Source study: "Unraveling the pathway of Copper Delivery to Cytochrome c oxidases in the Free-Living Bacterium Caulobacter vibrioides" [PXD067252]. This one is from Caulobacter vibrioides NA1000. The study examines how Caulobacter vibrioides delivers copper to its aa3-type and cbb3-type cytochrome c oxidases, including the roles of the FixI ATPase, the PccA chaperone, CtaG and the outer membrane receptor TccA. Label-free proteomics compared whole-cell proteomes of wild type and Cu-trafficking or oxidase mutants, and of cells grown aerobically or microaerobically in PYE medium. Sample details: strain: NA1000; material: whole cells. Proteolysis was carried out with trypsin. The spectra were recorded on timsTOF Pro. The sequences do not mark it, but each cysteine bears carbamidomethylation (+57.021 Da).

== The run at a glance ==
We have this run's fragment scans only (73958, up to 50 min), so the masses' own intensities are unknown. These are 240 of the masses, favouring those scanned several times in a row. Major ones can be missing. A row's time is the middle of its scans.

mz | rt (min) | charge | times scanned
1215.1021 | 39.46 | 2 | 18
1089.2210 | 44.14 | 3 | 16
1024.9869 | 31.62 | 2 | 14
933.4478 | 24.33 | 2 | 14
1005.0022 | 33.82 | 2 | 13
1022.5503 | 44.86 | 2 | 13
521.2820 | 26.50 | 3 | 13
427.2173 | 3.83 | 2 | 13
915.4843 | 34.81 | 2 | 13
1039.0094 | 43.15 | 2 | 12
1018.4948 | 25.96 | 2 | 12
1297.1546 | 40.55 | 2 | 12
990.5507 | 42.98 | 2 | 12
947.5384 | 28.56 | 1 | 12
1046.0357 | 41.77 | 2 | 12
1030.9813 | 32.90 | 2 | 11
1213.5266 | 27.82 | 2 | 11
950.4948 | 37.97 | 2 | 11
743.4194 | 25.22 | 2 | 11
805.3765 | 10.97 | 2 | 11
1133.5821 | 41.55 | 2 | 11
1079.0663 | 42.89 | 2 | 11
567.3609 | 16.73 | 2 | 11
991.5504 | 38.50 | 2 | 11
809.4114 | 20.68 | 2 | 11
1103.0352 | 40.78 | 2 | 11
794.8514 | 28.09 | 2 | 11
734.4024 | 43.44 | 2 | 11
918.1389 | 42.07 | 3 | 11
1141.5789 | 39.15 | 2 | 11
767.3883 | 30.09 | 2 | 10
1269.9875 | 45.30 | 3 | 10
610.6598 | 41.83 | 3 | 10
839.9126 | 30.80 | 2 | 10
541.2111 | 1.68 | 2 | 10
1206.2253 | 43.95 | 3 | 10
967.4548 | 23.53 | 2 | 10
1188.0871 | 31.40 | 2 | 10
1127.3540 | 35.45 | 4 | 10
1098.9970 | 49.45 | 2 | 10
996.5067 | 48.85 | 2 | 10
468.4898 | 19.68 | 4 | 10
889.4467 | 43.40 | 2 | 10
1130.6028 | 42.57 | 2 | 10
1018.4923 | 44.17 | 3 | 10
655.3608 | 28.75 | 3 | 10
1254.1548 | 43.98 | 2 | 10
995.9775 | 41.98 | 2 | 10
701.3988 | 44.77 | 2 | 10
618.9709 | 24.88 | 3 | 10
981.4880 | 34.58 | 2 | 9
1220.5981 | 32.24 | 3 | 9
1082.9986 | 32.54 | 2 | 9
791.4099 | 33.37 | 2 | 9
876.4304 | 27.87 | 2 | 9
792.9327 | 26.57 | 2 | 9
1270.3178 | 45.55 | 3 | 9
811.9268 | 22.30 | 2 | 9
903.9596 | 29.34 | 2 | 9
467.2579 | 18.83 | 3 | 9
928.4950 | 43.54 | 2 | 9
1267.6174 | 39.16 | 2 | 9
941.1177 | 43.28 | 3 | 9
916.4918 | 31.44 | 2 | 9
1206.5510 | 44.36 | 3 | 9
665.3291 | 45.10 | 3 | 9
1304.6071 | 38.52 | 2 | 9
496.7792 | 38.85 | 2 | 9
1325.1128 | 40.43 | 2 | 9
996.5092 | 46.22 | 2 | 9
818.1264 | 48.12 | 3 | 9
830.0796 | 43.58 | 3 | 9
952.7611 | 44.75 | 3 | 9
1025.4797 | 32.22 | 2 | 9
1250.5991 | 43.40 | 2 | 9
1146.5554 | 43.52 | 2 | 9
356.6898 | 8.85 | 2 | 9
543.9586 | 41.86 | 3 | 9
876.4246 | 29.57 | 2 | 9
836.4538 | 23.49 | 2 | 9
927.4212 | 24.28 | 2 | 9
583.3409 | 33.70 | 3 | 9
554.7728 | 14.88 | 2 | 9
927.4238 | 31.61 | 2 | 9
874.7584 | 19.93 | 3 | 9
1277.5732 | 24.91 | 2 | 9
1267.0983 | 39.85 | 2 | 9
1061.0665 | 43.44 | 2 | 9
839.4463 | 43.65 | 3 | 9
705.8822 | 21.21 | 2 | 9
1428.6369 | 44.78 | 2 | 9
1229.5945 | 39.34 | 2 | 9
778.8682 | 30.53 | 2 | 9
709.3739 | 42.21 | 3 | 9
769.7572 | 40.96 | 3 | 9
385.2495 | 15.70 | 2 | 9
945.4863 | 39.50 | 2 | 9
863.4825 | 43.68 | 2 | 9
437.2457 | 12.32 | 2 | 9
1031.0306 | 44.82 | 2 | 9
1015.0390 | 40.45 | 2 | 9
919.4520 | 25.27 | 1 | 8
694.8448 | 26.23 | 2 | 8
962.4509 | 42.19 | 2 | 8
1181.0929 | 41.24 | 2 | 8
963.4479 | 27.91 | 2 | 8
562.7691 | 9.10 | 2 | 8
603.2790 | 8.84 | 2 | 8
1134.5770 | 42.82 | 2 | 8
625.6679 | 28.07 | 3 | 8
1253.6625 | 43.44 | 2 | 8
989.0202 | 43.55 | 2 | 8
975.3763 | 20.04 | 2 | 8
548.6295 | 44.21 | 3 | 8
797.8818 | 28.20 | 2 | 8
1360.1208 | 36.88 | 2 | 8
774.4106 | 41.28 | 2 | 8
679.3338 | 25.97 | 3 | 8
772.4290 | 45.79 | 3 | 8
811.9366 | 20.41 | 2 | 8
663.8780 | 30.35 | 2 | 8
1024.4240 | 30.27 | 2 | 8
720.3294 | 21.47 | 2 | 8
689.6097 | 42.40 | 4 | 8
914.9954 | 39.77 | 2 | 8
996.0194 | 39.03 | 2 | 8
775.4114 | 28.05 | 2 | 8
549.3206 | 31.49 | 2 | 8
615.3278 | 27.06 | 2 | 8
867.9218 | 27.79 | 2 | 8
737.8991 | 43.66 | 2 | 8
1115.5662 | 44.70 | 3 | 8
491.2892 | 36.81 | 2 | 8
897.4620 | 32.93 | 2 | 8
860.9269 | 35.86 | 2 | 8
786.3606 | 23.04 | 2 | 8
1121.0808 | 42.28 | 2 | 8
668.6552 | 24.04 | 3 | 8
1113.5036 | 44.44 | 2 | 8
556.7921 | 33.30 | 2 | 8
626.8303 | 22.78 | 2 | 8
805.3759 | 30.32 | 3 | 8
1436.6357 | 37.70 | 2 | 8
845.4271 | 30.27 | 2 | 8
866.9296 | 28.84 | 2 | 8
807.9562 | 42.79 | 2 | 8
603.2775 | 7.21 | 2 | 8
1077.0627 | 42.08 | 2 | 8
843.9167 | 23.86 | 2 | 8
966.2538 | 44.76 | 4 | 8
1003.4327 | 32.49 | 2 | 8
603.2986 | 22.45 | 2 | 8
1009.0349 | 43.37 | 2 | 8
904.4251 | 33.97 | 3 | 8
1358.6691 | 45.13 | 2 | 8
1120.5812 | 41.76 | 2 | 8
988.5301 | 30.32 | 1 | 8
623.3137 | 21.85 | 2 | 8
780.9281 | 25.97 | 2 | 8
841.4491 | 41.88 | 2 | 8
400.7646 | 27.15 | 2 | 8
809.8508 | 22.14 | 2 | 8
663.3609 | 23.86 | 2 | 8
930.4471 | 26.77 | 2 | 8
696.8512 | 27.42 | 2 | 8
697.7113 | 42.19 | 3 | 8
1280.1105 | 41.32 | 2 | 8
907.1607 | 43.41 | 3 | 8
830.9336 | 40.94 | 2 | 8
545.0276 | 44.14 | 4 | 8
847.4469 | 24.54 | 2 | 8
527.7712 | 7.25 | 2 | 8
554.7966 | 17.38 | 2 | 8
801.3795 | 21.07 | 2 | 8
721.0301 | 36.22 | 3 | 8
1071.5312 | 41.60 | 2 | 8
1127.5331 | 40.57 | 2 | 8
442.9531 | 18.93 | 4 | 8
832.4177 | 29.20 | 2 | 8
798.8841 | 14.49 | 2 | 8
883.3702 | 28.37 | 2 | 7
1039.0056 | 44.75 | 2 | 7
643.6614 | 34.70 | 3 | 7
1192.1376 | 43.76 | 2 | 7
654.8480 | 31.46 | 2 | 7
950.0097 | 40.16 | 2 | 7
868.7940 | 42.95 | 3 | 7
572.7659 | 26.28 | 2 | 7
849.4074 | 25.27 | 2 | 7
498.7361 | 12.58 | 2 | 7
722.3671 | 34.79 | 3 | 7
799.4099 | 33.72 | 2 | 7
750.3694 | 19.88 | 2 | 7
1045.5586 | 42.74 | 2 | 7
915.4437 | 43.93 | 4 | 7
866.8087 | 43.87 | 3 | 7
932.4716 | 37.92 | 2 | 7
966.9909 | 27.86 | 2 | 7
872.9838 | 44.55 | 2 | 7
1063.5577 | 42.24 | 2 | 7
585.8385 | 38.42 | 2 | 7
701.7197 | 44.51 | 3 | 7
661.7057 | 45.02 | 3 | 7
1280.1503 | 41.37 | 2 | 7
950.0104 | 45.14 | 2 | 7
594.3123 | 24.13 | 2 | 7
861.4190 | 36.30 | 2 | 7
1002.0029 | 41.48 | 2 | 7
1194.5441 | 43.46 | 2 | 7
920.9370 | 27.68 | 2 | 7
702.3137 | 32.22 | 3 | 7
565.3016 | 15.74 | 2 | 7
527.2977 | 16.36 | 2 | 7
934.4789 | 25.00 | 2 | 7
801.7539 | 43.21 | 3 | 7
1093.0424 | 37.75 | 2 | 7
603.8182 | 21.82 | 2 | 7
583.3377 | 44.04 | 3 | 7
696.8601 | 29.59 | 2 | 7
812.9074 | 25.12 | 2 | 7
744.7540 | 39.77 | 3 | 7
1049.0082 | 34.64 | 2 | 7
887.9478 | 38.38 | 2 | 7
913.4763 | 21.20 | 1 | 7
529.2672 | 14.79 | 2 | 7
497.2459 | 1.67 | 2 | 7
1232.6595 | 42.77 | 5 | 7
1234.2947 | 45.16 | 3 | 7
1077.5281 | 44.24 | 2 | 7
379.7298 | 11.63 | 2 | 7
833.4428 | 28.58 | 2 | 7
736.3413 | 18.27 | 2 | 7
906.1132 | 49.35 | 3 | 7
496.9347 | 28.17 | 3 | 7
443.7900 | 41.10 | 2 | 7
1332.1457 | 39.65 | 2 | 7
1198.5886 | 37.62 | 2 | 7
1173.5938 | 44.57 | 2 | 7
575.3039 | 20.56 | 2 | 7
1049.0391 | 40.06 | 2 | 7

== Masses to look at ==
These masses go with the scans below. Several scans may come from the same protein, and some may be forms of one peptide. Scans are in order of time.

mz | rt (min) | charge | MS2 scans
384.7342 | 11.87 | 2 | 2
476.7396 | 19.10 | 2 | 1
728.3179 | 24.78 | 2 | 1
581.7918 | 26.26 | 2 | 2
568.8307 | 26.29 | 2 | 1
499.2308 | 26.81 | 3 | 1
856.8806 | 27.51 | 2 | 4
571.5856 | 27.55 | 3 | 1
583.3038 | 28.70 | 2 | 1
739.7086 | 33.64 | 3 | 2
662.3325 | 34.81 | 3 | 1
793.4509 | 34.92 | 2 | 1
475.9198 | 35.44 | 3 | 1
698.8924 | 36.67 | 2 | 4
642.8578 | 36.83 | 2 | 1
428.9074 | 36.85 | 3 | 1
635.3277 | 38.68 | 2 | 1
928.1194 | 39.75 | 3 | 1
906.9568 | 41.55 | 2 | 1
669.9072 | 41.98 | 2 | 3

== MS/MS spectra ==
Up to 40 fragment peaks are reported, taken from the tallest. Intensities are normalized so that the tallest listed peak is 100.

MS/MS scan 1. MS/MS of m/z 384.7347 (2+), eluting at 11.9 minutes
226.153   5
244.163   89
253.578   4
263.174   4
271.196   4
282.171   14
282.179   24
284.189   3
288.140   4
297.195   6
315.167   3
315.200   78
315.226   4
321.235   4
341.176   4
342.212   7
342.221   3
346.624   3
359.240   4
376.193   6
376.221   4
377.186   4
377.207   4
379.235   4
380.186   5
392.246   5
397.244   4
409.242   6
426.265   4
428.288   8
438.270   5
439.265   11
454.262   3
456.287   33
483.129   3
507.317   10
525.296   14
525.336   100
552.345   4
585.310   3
Explained peaks: 244.163 = y(2) +PK; 315.200 = y(3) +A; 428.288 = y(4) +I; 525.336 = y(5) +P; 263.174 = y(5)(2+); 341.176 = b(3) +DKP; 454.262 = b(4) +I; 525.296 = b(5) +A; 226.153 = y(2)-18; 426.265 = a(4); 376.221 = parent-17(2+); 282.179 = int(PIA)
Potential peptides:
* DKPIAPK 0.95
Protein: Cobalt-zinc-cadmium resistance protein czcB (CCNA_02472, A0A0H3CAR0)

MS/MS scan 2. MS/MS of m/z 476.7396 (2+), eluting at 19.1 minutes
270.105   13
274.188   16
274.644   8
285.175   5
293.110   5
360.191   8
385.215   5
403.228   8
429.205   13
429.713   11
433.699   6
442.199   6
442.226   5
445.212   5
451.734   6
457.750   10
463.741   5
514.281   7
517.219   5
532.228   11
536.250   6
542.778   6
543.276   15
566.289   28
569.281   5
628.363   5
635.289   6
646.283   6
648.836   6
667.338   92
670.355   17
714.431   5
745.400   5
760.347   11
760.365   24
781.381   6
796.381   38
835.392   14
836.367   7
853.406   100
Explained peaks: 274.188 = y(2) +VR; 403.228 = y(3) +E; 566.289 = y(4) +Y; 667.338 = y(5) +T; 796.381 = y(6) +E; 853.406 = y(7) +G; 385.215 = y(3)-18; 274.644 = y(4)-18(2+); 835.392 = y(7)-18; 836.367 = y(7)-17; 760.347 = b(7)-18; 293.110 = int(YE)
Potential peptides:
* VGETYEVR 0.99
Protein: Cobalt-zinc-cadmium resistance protein czcB (CCNA_02472, A0A0H3CAR0)

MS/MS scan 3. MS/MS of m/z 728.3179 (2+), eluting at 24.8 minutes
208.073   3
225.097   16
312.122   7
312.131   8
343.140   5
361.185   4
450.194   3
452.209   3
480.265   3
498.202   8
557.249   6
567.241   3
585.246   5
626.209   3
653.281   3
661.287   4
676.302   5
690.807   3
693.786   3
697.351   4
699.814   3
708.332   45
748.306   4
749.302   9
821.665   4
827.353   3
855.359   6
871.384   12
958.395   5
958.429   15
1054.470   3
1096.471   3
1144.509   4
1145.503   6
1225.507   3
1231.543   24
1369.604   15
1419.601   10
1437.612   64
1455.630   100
Explained peaks: 361.185 = y(3) +EGR; 708.332 = y(6) +PSY; 958.429 = y(8) +SY; 1144.509 = y(9) +W; 1231.543 = y(10) +S; 225.097 = b(2) +SH; 312.131 = b(3) +S; 585.246 = b(5) +WS; 748.306 = b(6) +Y; 827.353 = b(7)-18; 557.249 = a(5); 1455.630 = parent; 1145.503 = y(9)+i
Potential peptides:
* SHSWSYPSYEGR 0.99
Protein: Cobalt-zinc-cadmium resistance protein czcB (CCNA_02472, A0A0H3CAR0)

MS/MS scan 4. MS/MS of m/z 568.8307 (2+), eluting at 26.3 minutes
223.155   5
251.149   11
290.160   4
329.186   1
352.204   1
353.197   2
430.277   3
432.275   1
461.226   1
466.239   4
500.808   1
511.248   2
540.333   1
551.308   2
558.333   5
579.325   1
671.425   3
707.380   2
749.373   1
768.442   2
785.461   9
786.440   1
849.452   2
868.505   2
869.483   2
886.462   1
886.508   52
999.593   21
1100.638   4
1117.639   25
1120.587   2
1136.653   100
Explained peaks: 430.277 = y(4); 558.333 = y(5) +Q; 671.425 = y(6) +I; 785.461 = y(7) +N; 886.508 = y(8) +T; 999.593 = y(9) +L; 251.149 = b(2) +HL; 466.239 = b(4) +TN; 579.325 = b(5) +I; 707.380 = b(6) +Q; 849.452 = b(8) +AA; 768.442 = y(7)-17; 868.505 = y(8)-18; 869.483 = y(8)-17; 223.155 = a(2); 1136.653 = parent
Potential peptides:
* HLTNIQAALR 0.99
Protein: GTP pyrophosphokinase rsh (spoT, A0A0H3C9W6)

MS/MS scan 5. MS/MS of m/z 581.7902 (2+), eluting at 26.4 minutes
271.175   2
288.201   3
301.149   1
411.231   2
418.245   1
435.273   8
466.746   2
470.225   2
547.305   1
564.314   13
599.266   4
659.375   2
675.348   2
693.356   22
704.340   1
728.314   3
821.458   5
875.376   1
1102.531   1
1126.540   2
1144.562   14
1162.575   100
Explained peaks: 288.201 = y(2) +LR; 435.273 = y(3) +F; 564.314 = y(4) +E; 693.356 = y(5) +E; 821.458 = y(6) +K; 411.231 = y(6)(2+); 470.225 = b(4); 599.266 = b(5) +E; 728.314 = b(6) +E; 875.376 = b(7) +F; 271.175 = y(2)-17; 418.245 = y(3)-17; 675.348 = y(5)-18; 466.746 = y(7)-18(2+); 1162.575 = parent
Potential peptides:
* [Gln->pyro-Glu]-QTEKEEFLR 0.99
Protein: GTP pyrophosphokinase rsh (spoT, A0A0H3C9W6)

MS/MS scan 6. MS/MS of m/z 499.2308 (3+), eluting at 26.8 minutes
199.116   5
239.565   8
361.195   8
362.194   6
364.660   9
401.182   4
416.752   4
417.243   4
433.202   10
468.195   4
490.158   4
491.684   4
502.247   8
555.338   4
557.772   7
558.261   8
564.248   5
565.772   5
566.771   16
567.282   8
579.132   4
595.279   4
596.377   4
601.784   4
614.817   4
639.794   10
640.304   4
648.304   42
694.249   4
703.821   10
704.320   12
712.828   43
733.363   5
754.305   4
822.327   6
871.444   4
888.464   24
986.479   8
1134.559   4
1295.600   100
Explained peaks: 361.195 = y(2) +WR; 888.464 = y(6); 502.247 = y(7)(2+) +D; 566.771 = y(8)(2+) +E; 1295.600 = y(9) +Y; 648.304 = y(9)(2+); 712.828 = y(10)(2+) +E; 871.444 = y(6)-17; 986.479 = y(7)-17; 557.772 = y(8)-18(2+); 558.261 = y(8)-17(2+); 639.794 = y(9)-17(2+); 703.821 = y(10)-18(2+); 704.320 = y(10)-17(2+)
Potential peptides:
* AEYEDREELWR 0.99
Protein: GTP pyrophosphokinase rsh (spoT, A0A0H3C9W6)

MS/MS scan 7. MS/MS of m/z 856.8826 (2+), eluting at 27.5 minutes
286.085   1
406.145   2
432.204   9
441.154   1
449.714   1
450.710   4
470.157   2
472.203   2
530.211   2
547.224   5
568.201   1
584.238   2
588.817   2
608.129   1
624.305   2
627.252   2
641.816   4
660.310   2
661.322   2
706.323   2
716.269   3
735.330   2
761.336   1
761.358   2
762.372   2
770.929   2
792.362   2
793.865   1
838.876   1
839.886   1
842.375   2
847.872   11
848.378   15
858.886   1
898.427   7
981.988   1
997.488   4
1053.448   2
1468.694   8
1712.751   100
Explained peaks: 432.204 = y(3) +CPR; 547.224 = y(4) +D; 660.310 = y(5) +I; 761.358 = y(6) +T; 898.427 = y(7) +H; 449.714 = y(7)(2+); 997.488 = y(8) +V; 641.816 = y(11)(2+) +GLD; 706.323 = y(12)(2+) +E; 1468.694 = y(13) +G; 792.362 = y(14)(2+) +D; 716.269 = b(7); 1053.448 = b(10) +VHT; 530.211 = y(4)-17; 470.157 = b(5)-18; 847.872 = parent-18(2+); 848.378 = parent-17(2+); 1712.751 = parent
Potential peptides:
* EDGEGLDVHTIDCPR 0.99
Protein: GTP pyrophosphokinase rsh (spoT, A0A0H3C9W6)

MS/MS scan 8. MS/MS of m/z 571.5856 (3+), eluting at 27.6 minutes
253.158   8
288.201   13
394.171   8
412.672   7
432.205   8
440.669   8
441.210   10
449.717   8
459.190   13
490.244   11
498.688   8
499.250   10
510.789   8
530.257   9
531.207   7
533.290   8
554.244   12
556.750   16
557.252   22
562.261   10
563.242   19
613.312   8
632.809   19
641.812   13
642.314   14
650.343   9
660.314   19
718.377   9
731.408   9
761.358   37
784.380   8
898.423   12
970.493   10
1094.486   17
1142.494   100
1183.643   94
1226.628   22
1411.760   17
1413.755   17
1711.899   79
Same neutral mass as scan 7, at another charge and at about the same time. Recurring here: that scan's y(3), y(5), y(6), y(7), y(7)(2+) and y(11)(2+).
Explained peaks: 432.205 = y(3) +CPR; 660.314 = y(5) +ID; 761.358 = y(6) +T; 898.423 = y(7) +H; 449.717 = y(7)(2+); 499.250 = y(8)(2+) +V; 613.312 = y(10)(2+) +LD; 641.812 = y(11)(2+) +G; 642.314 = y(5)-18; 490.244 = y(8)-18(2+); 1094.486 = y(9)-18; 632.809 = y(11)-18(2+)
Potential peptides:
* EDGEGLDVHTIDCPR 0.90
Protein: GTP pyrophosphokinase rsh (spoT, A0A0H3C9W6)

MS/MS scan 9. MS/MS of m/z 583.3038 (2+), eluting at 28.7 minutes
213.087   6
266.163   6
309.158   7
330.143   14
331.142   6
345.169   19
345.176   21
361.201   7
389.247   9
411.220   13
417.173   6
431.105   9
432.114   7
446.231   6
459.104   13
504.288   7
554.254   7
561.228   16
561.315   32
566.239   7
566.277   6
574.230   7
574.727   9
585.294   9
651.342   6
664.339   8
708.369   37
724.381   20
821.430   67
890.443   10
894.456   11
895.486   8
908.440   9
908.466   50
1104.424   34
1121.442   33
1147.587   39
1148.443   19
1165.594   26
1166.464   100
Explained peaks: 361.201 = y(2) +WR; 561.315 = y(4) +SI; 724.381 = y(5) +Y; 821.430 = y(6) +P; 411.220 = y(6)(2+); 908.466 = y(7) +S; 345.176 = b(3) +EKS
Potential peptides:
* EKSPYSIWR 0.99
Protein: GTP pyrophosphokinase rsh (spoT, A0A0H3C9W6)

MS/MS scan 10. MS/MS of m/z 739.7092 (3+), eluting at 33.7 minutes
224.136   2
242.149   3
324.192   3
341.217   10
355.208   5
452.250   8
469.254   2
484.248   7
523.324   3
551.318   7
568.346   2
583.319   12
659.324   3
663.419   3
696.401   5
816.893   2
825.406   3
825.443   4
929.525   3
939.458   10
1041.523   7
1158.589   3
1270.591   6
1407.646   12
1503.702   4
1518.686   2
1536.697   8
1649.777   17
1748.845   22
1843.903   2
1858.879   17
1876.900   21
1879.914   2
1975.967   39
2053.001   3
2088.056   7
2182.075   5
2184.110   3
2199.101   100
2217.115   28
Explained peaks: 355.208 = y(3) +HAK; 484.248 = y(4) +E; 583.319 = y(5) +V; 696.401 = y(6) +L; 825.443 = y(7) +E; 1041.523 = y(9) +SE; 1270.591 = y(12) +GGD; 1407.646 = y(13) +H; 1536.697 = y(14) +E; 1649.777 = y(15) +L; 1748.845 = y(16) +V; 1876.900 = y(17) +Q; 1975.967 = y(18) +V; 659.324 = y(18)(3+); 242.149 = b(2) +QL; 341.217 = b(3) +V; 568.346 = b(5) +QV; 1518.686 = y(14)-18; 1858.879 = y(17)-18; 224.136 = b(2)-18; 324.192 = b(3)-17; 452.250 = b(4)-17; 551.318 = b(5)-17; 663.419 = b(6)-18; 929.525 = b(8)-18; 1158.589 = b(11)-18; 1503.702 = b(14)-18; 2053.001 = b(19)-18; 2217.115 = parent
Potential peptides:
* QLVQVLEHGGDSEELVEHAK 0.99
Protein: GTP pyrophosphokinase rsh (spoT, A0A0H3C9W6)

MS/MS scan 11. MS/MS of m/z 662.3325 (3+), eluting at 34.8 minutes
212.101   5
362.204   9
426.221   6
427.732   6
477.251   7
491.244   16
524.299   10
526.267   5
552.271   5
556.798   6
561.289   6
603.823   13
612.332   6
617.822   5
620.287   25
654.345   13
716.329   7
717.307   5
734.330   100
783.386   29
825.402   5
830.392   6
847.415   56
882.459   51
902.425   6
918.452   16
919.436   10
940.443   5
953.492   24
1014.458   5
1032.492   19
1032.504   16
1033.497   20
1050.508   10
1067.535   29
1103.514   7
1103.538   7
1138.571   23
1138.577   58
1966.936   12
Explained peaks: 362.204 = y(4); 491.244 = y(5) +E; 620.287 = y(6) +E; 734.330 = y(7) +N; 847.415 = y(8) +I; 918.452 = y(9) +A; 1032.492 = y(10) +N; 1103.538 = y(11) +A; 552.271 = y(11)(2+); 654.345 = b(6); 783.386 = b(7) +E; 882.459 = b(8) +V; 953.492 = b(9) +A; 477.251 = b(9)(2+); 1067.535 = b(10) +N; 1138.571 = b(11) +A; 717.307 = y(7)-17; 830.392 = y(8)-17; 1050.508 = b(10)-17; 617.822 = b(12)-17(2+); 1033.497 = y(10)+i
Potential peptides:
* KPELGEEVANAINEEAGSK 0.99
Protein: Probable oxidoreductase (CCNA_00403, A0A0H3C6R5)

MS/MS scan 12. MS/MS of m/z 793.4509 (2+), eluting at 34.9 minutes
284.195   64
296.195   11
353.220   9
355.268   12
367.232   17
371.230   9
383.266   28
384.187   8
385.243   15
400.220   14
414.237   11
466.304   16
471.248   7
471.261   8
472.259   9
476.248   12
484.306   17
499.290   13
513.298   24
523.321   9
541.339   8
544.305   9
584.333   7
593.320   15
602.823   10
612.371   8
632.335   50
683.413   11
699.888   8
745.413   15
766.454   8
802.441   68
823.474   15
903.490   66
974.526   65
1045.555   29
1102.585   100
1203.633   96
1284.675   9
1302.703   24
Explained peaks: 476.248 = y(4); 632.335 = y(6) +GV; 745.413 = y(7) +I; 802.441 = y(8) +G; 903.490 = y(9) +T; 974.526 = y(10) +A; 1045.555 = y(11) +A; 1102.585 = y(12) +G; 1203.633 = y(13) +T; 1302.703 = y(14) +V; 284.195 = b(3) +VAI; 383.266 = b(4) +V; 484.306 = b(5) +T; 541.339 = b(6) +G; 612.371 = b(7) +A; 683.413 = b(8) +A; 593.320 = y(13)-18(2+); 1284.675 = y(14)-18; 699.888 = y(15)-17(2+); 466.304 = b(5)-18; 523.321 = b(6)-18; 766.454 = b(9)-18; 823.474 = b(10)-18; 355.268 = a(4); 371.230 = int(IVTG); 385.243 = int(AIVT)
Potential peptides:
* VAIVTGAATGIGVETAR 0.99
Protein: Probable oxidoreductase (CCNA_00403, A0A0H3C6R5)

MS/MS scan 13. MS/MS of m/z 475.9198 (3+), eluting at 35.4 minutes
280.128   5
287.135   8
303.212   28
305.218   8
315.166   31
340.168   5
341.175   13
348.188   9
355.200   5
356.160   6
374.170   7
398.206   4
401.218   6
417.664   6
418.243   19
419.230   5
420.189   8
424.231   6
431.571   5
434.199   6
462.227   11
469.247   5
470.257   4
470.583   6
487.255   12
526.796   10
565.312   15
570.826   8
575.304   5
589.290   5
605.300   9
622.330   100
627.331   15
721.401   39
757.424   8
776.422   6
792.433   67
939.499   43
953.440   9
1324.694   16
Explained peaks: 303.212 = y(2) +KR; 418.243 = y(3) +D; 565.312 = y(4) +F; 622.330 = y(5) +G; 721.401 = y(6) +V; 792.433 = y(7) +A; 939.499 = y(8) +F; 470.257 = y(8)(2+); 526.796 = y(9)(2+) +L; 627.331 = y(11)(2+) +NS; 1324.694 = y(12) +A; 287.135 = b(3) +TAN; 374.170 = b(4) +S; 487.255 = b(5) +L; 401.218 = y(3)-17; 605.300 = y(5)-17; 356.160 = b(4)-18; 469.247 = b(5)-18; 315.166 = int(NSL); 419.230 = int(SLFA)
Potential peptides:
* TANSLFAVGFDKR 0.99
Protein: Probable oxidoreductase (CCNA_00403, A0A0H3C6R5)

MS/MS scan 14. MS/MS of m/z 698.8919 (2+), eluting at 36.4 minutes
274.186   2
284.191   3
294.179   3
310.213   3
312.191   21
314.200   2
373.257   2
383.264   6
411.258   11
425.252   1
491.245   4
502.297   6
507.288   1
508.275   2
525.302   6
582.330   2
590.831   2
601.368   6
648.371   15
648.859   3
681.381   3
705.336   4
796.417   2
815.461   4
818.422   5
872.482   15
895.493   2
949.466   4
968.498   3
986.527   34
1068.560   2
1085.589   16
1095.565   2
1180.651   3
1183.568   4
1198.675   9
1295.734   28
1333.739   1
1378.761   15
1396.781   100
Explained peaks: 274.186 = y(2) +VR; 373.257 = y(3) +V; 502.297 = y(4) +E; 601.368 = y(5) +V; 815.461 = y(7) +DV; 872.482 = y(8) +G; 986.527 = y(9) +N; 1085.589 = y(10) +V; 1198.675 = y(11) +L; 1295.734 = y(12) +P; 648.371 = y(12)(2+); 312.191 = b(3) +TPL; 411.258 = b(4) +V; 525.302 = b(5) +N; 582.330 = b(6) +G; 796.417 = b(8) +DV; 895.493 = b(9) +V; 968.498 = y(9)-18; 1068.560 = y(10)-17; 1180.651 = y(11)-18; 590.831 = y(11)-18(2+); 294.179 = b(3)-18; 507.288 = b(5)-18; 508.275 = b(5)-17; 284.191 = a(3); 383.264 = a(4); 1396.781 = parent; 310.213 = int(PLV)
Potential peptides:
* TPLVNGDVVEVVR 0.99
Protein: GTP pyrophosphokinase rsh (spoT, A0A0H3C9W6)
Looks chimeric with: LVAYMIDVSEQK, 2+, precursor 698.36. Ions: 491.245 = y(4); 705.336 = y(6); 818.422 = y(7); 949.466 = y(8); 1183.568 = y(10)

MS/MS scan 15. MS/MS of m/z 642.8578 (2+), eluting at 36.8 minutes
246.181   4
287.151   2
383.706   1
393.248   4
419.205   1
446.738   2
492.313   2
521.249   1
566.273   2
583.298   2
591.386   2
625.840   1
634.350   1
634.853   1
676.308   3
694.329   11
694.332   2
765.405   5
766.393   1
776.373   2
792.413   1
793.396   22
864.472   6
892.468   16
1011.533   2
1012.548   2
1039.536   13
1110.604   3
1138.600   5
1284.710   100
Explained peaks: 246.181 = y(2) +VK; 393.248 = y(3) +F; 492.313 = y(4) +V; 591.386 = y(5) +V; 419.205 = b(3) +FRD; 566.273 = b(4) +F; 694.332 = b(5) +Q; 793.396 = b(6) +V; 892.468 = b(7) +V; 446.738 = b(7)(2+); 1039.536 = b(8) +F; 1138.600 = b(9) +V; 287.151 = b(2)-17; 776.373 = b(6)-17; 765.405 = a(6); 864.472 = a(7); 1110.604 = a(9); 634.350 = parent-17(2+); 1284.710 = parent; 634.853 = parent-17(2+)+i
Potential peptides:
* FRDFQVVFVK 0.99
Protein: Cobalt-zinc-cadmium resistance protein czcB (CCNA_02472, A0A0H3CAR0)

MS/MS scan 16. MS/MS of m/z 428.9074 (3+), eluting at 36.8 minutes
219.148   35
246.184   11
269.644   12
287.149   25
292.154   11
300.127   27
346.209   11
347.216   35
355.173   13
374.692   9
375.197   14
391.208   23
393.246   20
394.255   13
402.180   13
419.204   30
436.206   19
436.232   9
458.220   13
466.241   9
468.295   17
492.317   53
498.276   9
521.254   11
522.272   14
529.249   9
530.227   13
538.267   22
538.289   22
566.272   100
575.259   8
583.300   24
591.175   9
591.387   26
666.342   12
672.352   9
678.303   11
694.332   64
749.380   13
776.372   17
The same neutral mass as scan 15, in a different charge state and at about the same time. The peaks in common include scan 15's b(3), b(4), b(5), y(2), y(3), y(4) and y(5).
Explained peaks: 246.184 = y(2) +VK; 393.246 = y(3) +F; 492.317 = y(4) +V; 591.387 = y(5) +V; 419.204 = b(3) +FRD; 566.272 = b(4) +F; 694.332 = b(5) +Q; 287.149 = b(2)-17; 402.180 = b(3)-17; 776.372 = b(6)-17; 391.208 = a(3)
Potential peptides:
* FRDFQVVFVK 0.99
Protein: Cobalt-zinc-cadmium resistance protein czcB (CCNA_02472, A0A0H3CAR0)

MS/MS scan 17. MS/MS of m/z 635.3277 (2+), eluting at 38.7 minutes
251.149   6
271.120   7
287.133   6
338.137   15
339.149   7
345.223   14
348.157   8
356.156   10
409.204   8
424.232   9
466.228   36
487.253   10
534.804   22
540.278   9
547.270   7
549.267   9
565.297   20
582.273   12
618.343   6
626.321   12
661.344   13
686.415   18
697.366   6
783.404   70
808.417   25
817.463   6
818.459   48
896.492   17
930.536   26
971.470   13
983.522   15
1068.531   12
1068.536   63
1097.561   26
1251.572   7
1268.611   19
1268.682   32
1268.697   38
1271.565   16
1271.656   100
Compared with scan 13, the neutral mass is about 156.10 Da lighter. Recurring here: scan 13's b(3) and b(5). Moved by the same mass: scan 13's y(5) to 466.228 (y(4) here), y(6) to 565.297 (y(5) here), y(8) to 783.404 (y(7) here).
Explained peaks: 409.204 = y(3) +FDK; 466.228 = y(4) +G; 565.297 = y(5) +V; 783.404 = y(7) +FA; 896.492 = y(8) +L; 983.522 = y(9) +S; 1097.561 = y(10) +N; 287.133 = b(3) +TAN; 487.253 = b(5) +SL; 540.278 = y(10)-18(2+); 356.156 = b(4)-18; 626.321 = parent-18(2+)
Potential peptides:
* TANSLFAVGFDK 0.99
Protein: Probable oxidoreductase (CCNA_00403, A0A0H3C6R5)
Looks chimeric with: AEHLMLLDLGR, 2+, precursor 634.34. Ions: 345.223 = y(3); 582.273 = b(5); 686.415 = y(6); 817.463 = y(7)

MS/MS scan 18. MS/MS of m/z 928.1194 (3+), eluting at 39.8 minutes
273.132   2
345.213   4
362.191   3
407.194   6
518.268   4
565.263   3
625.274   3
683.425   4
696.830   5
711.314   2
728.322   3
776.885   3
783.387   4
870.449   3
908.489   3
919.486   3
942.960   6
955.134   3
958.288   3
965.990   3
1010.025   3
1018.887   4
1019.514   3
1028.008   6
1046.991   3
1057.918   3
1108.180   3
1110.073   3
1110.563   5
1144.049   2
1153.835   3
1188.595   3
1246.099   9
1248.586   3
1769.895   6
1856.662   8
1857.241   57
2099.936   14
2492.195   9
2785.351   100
Explained peaks: 683.425 = y(6); 1769.895 = y(17); 942.960 = y(18)(2+) +D; 1028.008 = y(20)(2+) +GL; 1188.595 = y(23)(2+) +ASY; 1246.099 = y(24)(2+) +D; 407.194 = b(3) +YKD; 565.263 = b(5) +AS; 728.322 = b(6) +Y; 2099.936 = b(20); 1019.514 = y(20)-17(2+); 1144.049 = y(22)-18(2+)
Potential peptides:
* YKDASYGLDLEGMEAAGGRDPLANLR 0.90
Protein: GTP pyrophosphokinase rsh (spoT, A0A0H3C9W6)

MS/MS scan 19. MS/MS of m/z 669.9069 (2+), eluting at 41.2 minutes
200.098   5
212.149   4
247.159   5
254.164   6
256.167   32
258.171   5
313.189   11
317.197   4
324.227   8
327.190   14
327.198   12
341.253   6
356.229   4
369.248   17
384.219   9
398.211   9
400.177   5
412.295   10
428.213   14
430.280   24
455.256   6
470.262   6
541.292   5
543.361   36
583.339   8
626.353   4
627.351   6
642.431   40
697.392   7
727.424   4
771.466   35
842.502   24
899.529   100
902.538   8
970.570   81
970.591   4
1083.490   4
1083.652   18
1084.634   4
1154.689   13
Explained peaks: 317.197 = y(3) +AAR; 430.280 = y(4) +I; 543.361 = y(5) +I; 642.431 = y(6) +V; 771.466 = y(7) +E; 842.502 = y(8) +A; 899.529 = y(9) +G; 970.570 = y(10) +A; 1083.652 = y(11) +L; 1154.689 = y(12) +A; 256.167 = b(3) +ALA; 369.248 = b(4) +L; 697.392 = b(8); 341.253 = a(4); 313.189 = int(ALAG)
Potential peptides:
* ALALAGAEVIIAAR 0.99
Protein: Probable oxidoreductase (CCNA_00403, A0A0H3C6R5)

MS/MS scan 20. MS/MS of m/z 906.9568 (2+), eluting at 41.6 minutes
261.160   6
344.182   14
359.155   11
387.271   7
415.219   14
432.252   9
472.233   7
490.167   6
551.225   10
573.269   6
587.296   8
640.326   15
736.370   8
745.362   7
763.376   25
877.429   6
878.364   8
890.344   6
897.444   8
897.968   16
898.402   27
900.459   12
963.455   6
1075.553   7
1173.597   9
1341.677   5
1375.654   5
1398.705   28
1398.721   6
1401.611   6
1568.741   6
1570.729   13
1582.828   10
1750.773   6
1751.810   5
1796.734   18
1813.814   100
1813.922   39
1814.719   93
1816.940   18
Explained peaks: 551.225 = y(5); 763.376 = y(7) +LV; 963.455 = y(9) +AE; 1173.597 = y(11) +PI; 587.296 = y(11)(2+); 1341.677 = y(13) +PA; 1398.705 = y(14) +G; 1582.828 = y(16) +IA; 344.182 = b(3) +TEI; 415.219 = b(4) +A; 472.233 = b(5) +G; 640.326 = b(7) +PA; 745.362 = y(7)-18; 897.968 = parent-18(2+)
Potential peptides:
* TEIAGPAPIAELVDM[Oxidation]GGR 0.90
Protein: Cobalt-zinc-cadmium resistance protein czcB (CCNA_02472, A0A0H3CAR0)

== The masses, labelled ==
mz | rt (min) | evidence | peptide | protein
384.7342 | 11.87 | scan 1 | DKPIAPK | Cobalt-zinc-cadmium resistance protein czcB (A0A0H3CAR0)
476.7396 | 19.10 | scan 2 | VGETYEVR | Cobalt-zinc-cadmium resistance protein czcB (A0A0H3CAR0)
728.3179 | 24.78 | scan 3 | SHSWSYPSYEGR | Cobalt-zinc-cadmium resistance protein czcB (A0A0H3CAR0)
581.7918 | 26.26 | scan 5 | [Gln->pyro-Glu]-QTEKEEFLR | spoT
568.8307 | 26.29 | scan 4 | HLTNIQAALR | spoT
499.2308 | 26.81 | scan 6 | AEYEDREELWR | spoT
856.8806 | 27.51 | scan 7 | EDGEGLDVHTIDCPR | spoT
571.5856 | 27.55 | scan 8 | EDGEGLDVHTIDCPR | spoT
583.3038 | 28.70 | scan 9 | EKSPYSIWR | spoT
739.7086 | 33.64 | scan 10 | QLVQVLEHGGDSEELVEHAK | spoT
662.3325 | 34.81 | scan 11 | KPELGEEVANAINEEAGSK | Probable oxidoreductase (A0A0H3C6R5)
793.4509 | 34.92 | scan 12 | VAIVTGAATGIGVETAR | Probable oxidoreductase (A0A0H3C6R5)
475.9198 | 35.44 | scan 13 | TANSLFAVGFDKR | Probable oxidoreductase (A0A0H3C6R5)
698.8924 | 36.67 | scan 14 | TPLVNGDVVEVVR | spoT
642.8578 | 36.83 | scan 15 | FRDFQVVFVK | Cobalt-zinc-cadmium resistance protein czcB (A0A0H3CAR0)
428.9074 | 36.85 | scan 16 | FRDFQVVFVK | Cobalt-zinc-cadmium resistance protein czcB (A0A0H3CAR0)
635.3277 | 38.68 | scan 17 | TANSLFAVGFDK | Probable oxidoreductase (A0A0H3C6R5)
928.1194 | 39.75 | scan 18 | YKDASYGLDLEGMEAAGGRDPLANLR | spoT
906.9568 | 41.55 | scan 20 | TEIAGPAPIAELVDM[Oxidation]GGR | Cobalt-zinc-cadmium resistance protein czcB (A0A0H3CAR0)
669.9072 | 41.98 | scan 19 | ALALAGAEVIIAAR | Probable oxidoreductase (A0A0H3C6R5)

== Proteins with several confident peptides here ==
- Scans 1, 2, 3, 15, 16 and 20: 5 peptides of Cobalt-zinc-cadmium resistance protein czcB (CCNA_02472, A0A0H3CAR0). These scans cover residues 83-89, 140-151, 166-183 and 358-375 of its 420 residues.
- Scans 4, 5, 6, 7, 8, 9, 10, 14 and 18: 8 peptides of GTP pyrophosphokinase rsh (spoT, A0A0H3C9W6). These scans cover residues 257-265, 361-406, 461-473, 502-510, 625-639, 641-651 and 720-729 of its 742 residues.
- Scans 11, 12, 13, 17 and 19: 5 peptides of Probable oxidoreductase (CCNA_00403, A0A0H3C6R5). These scans cover residues 28-77 and 196-208 of its 323 residues.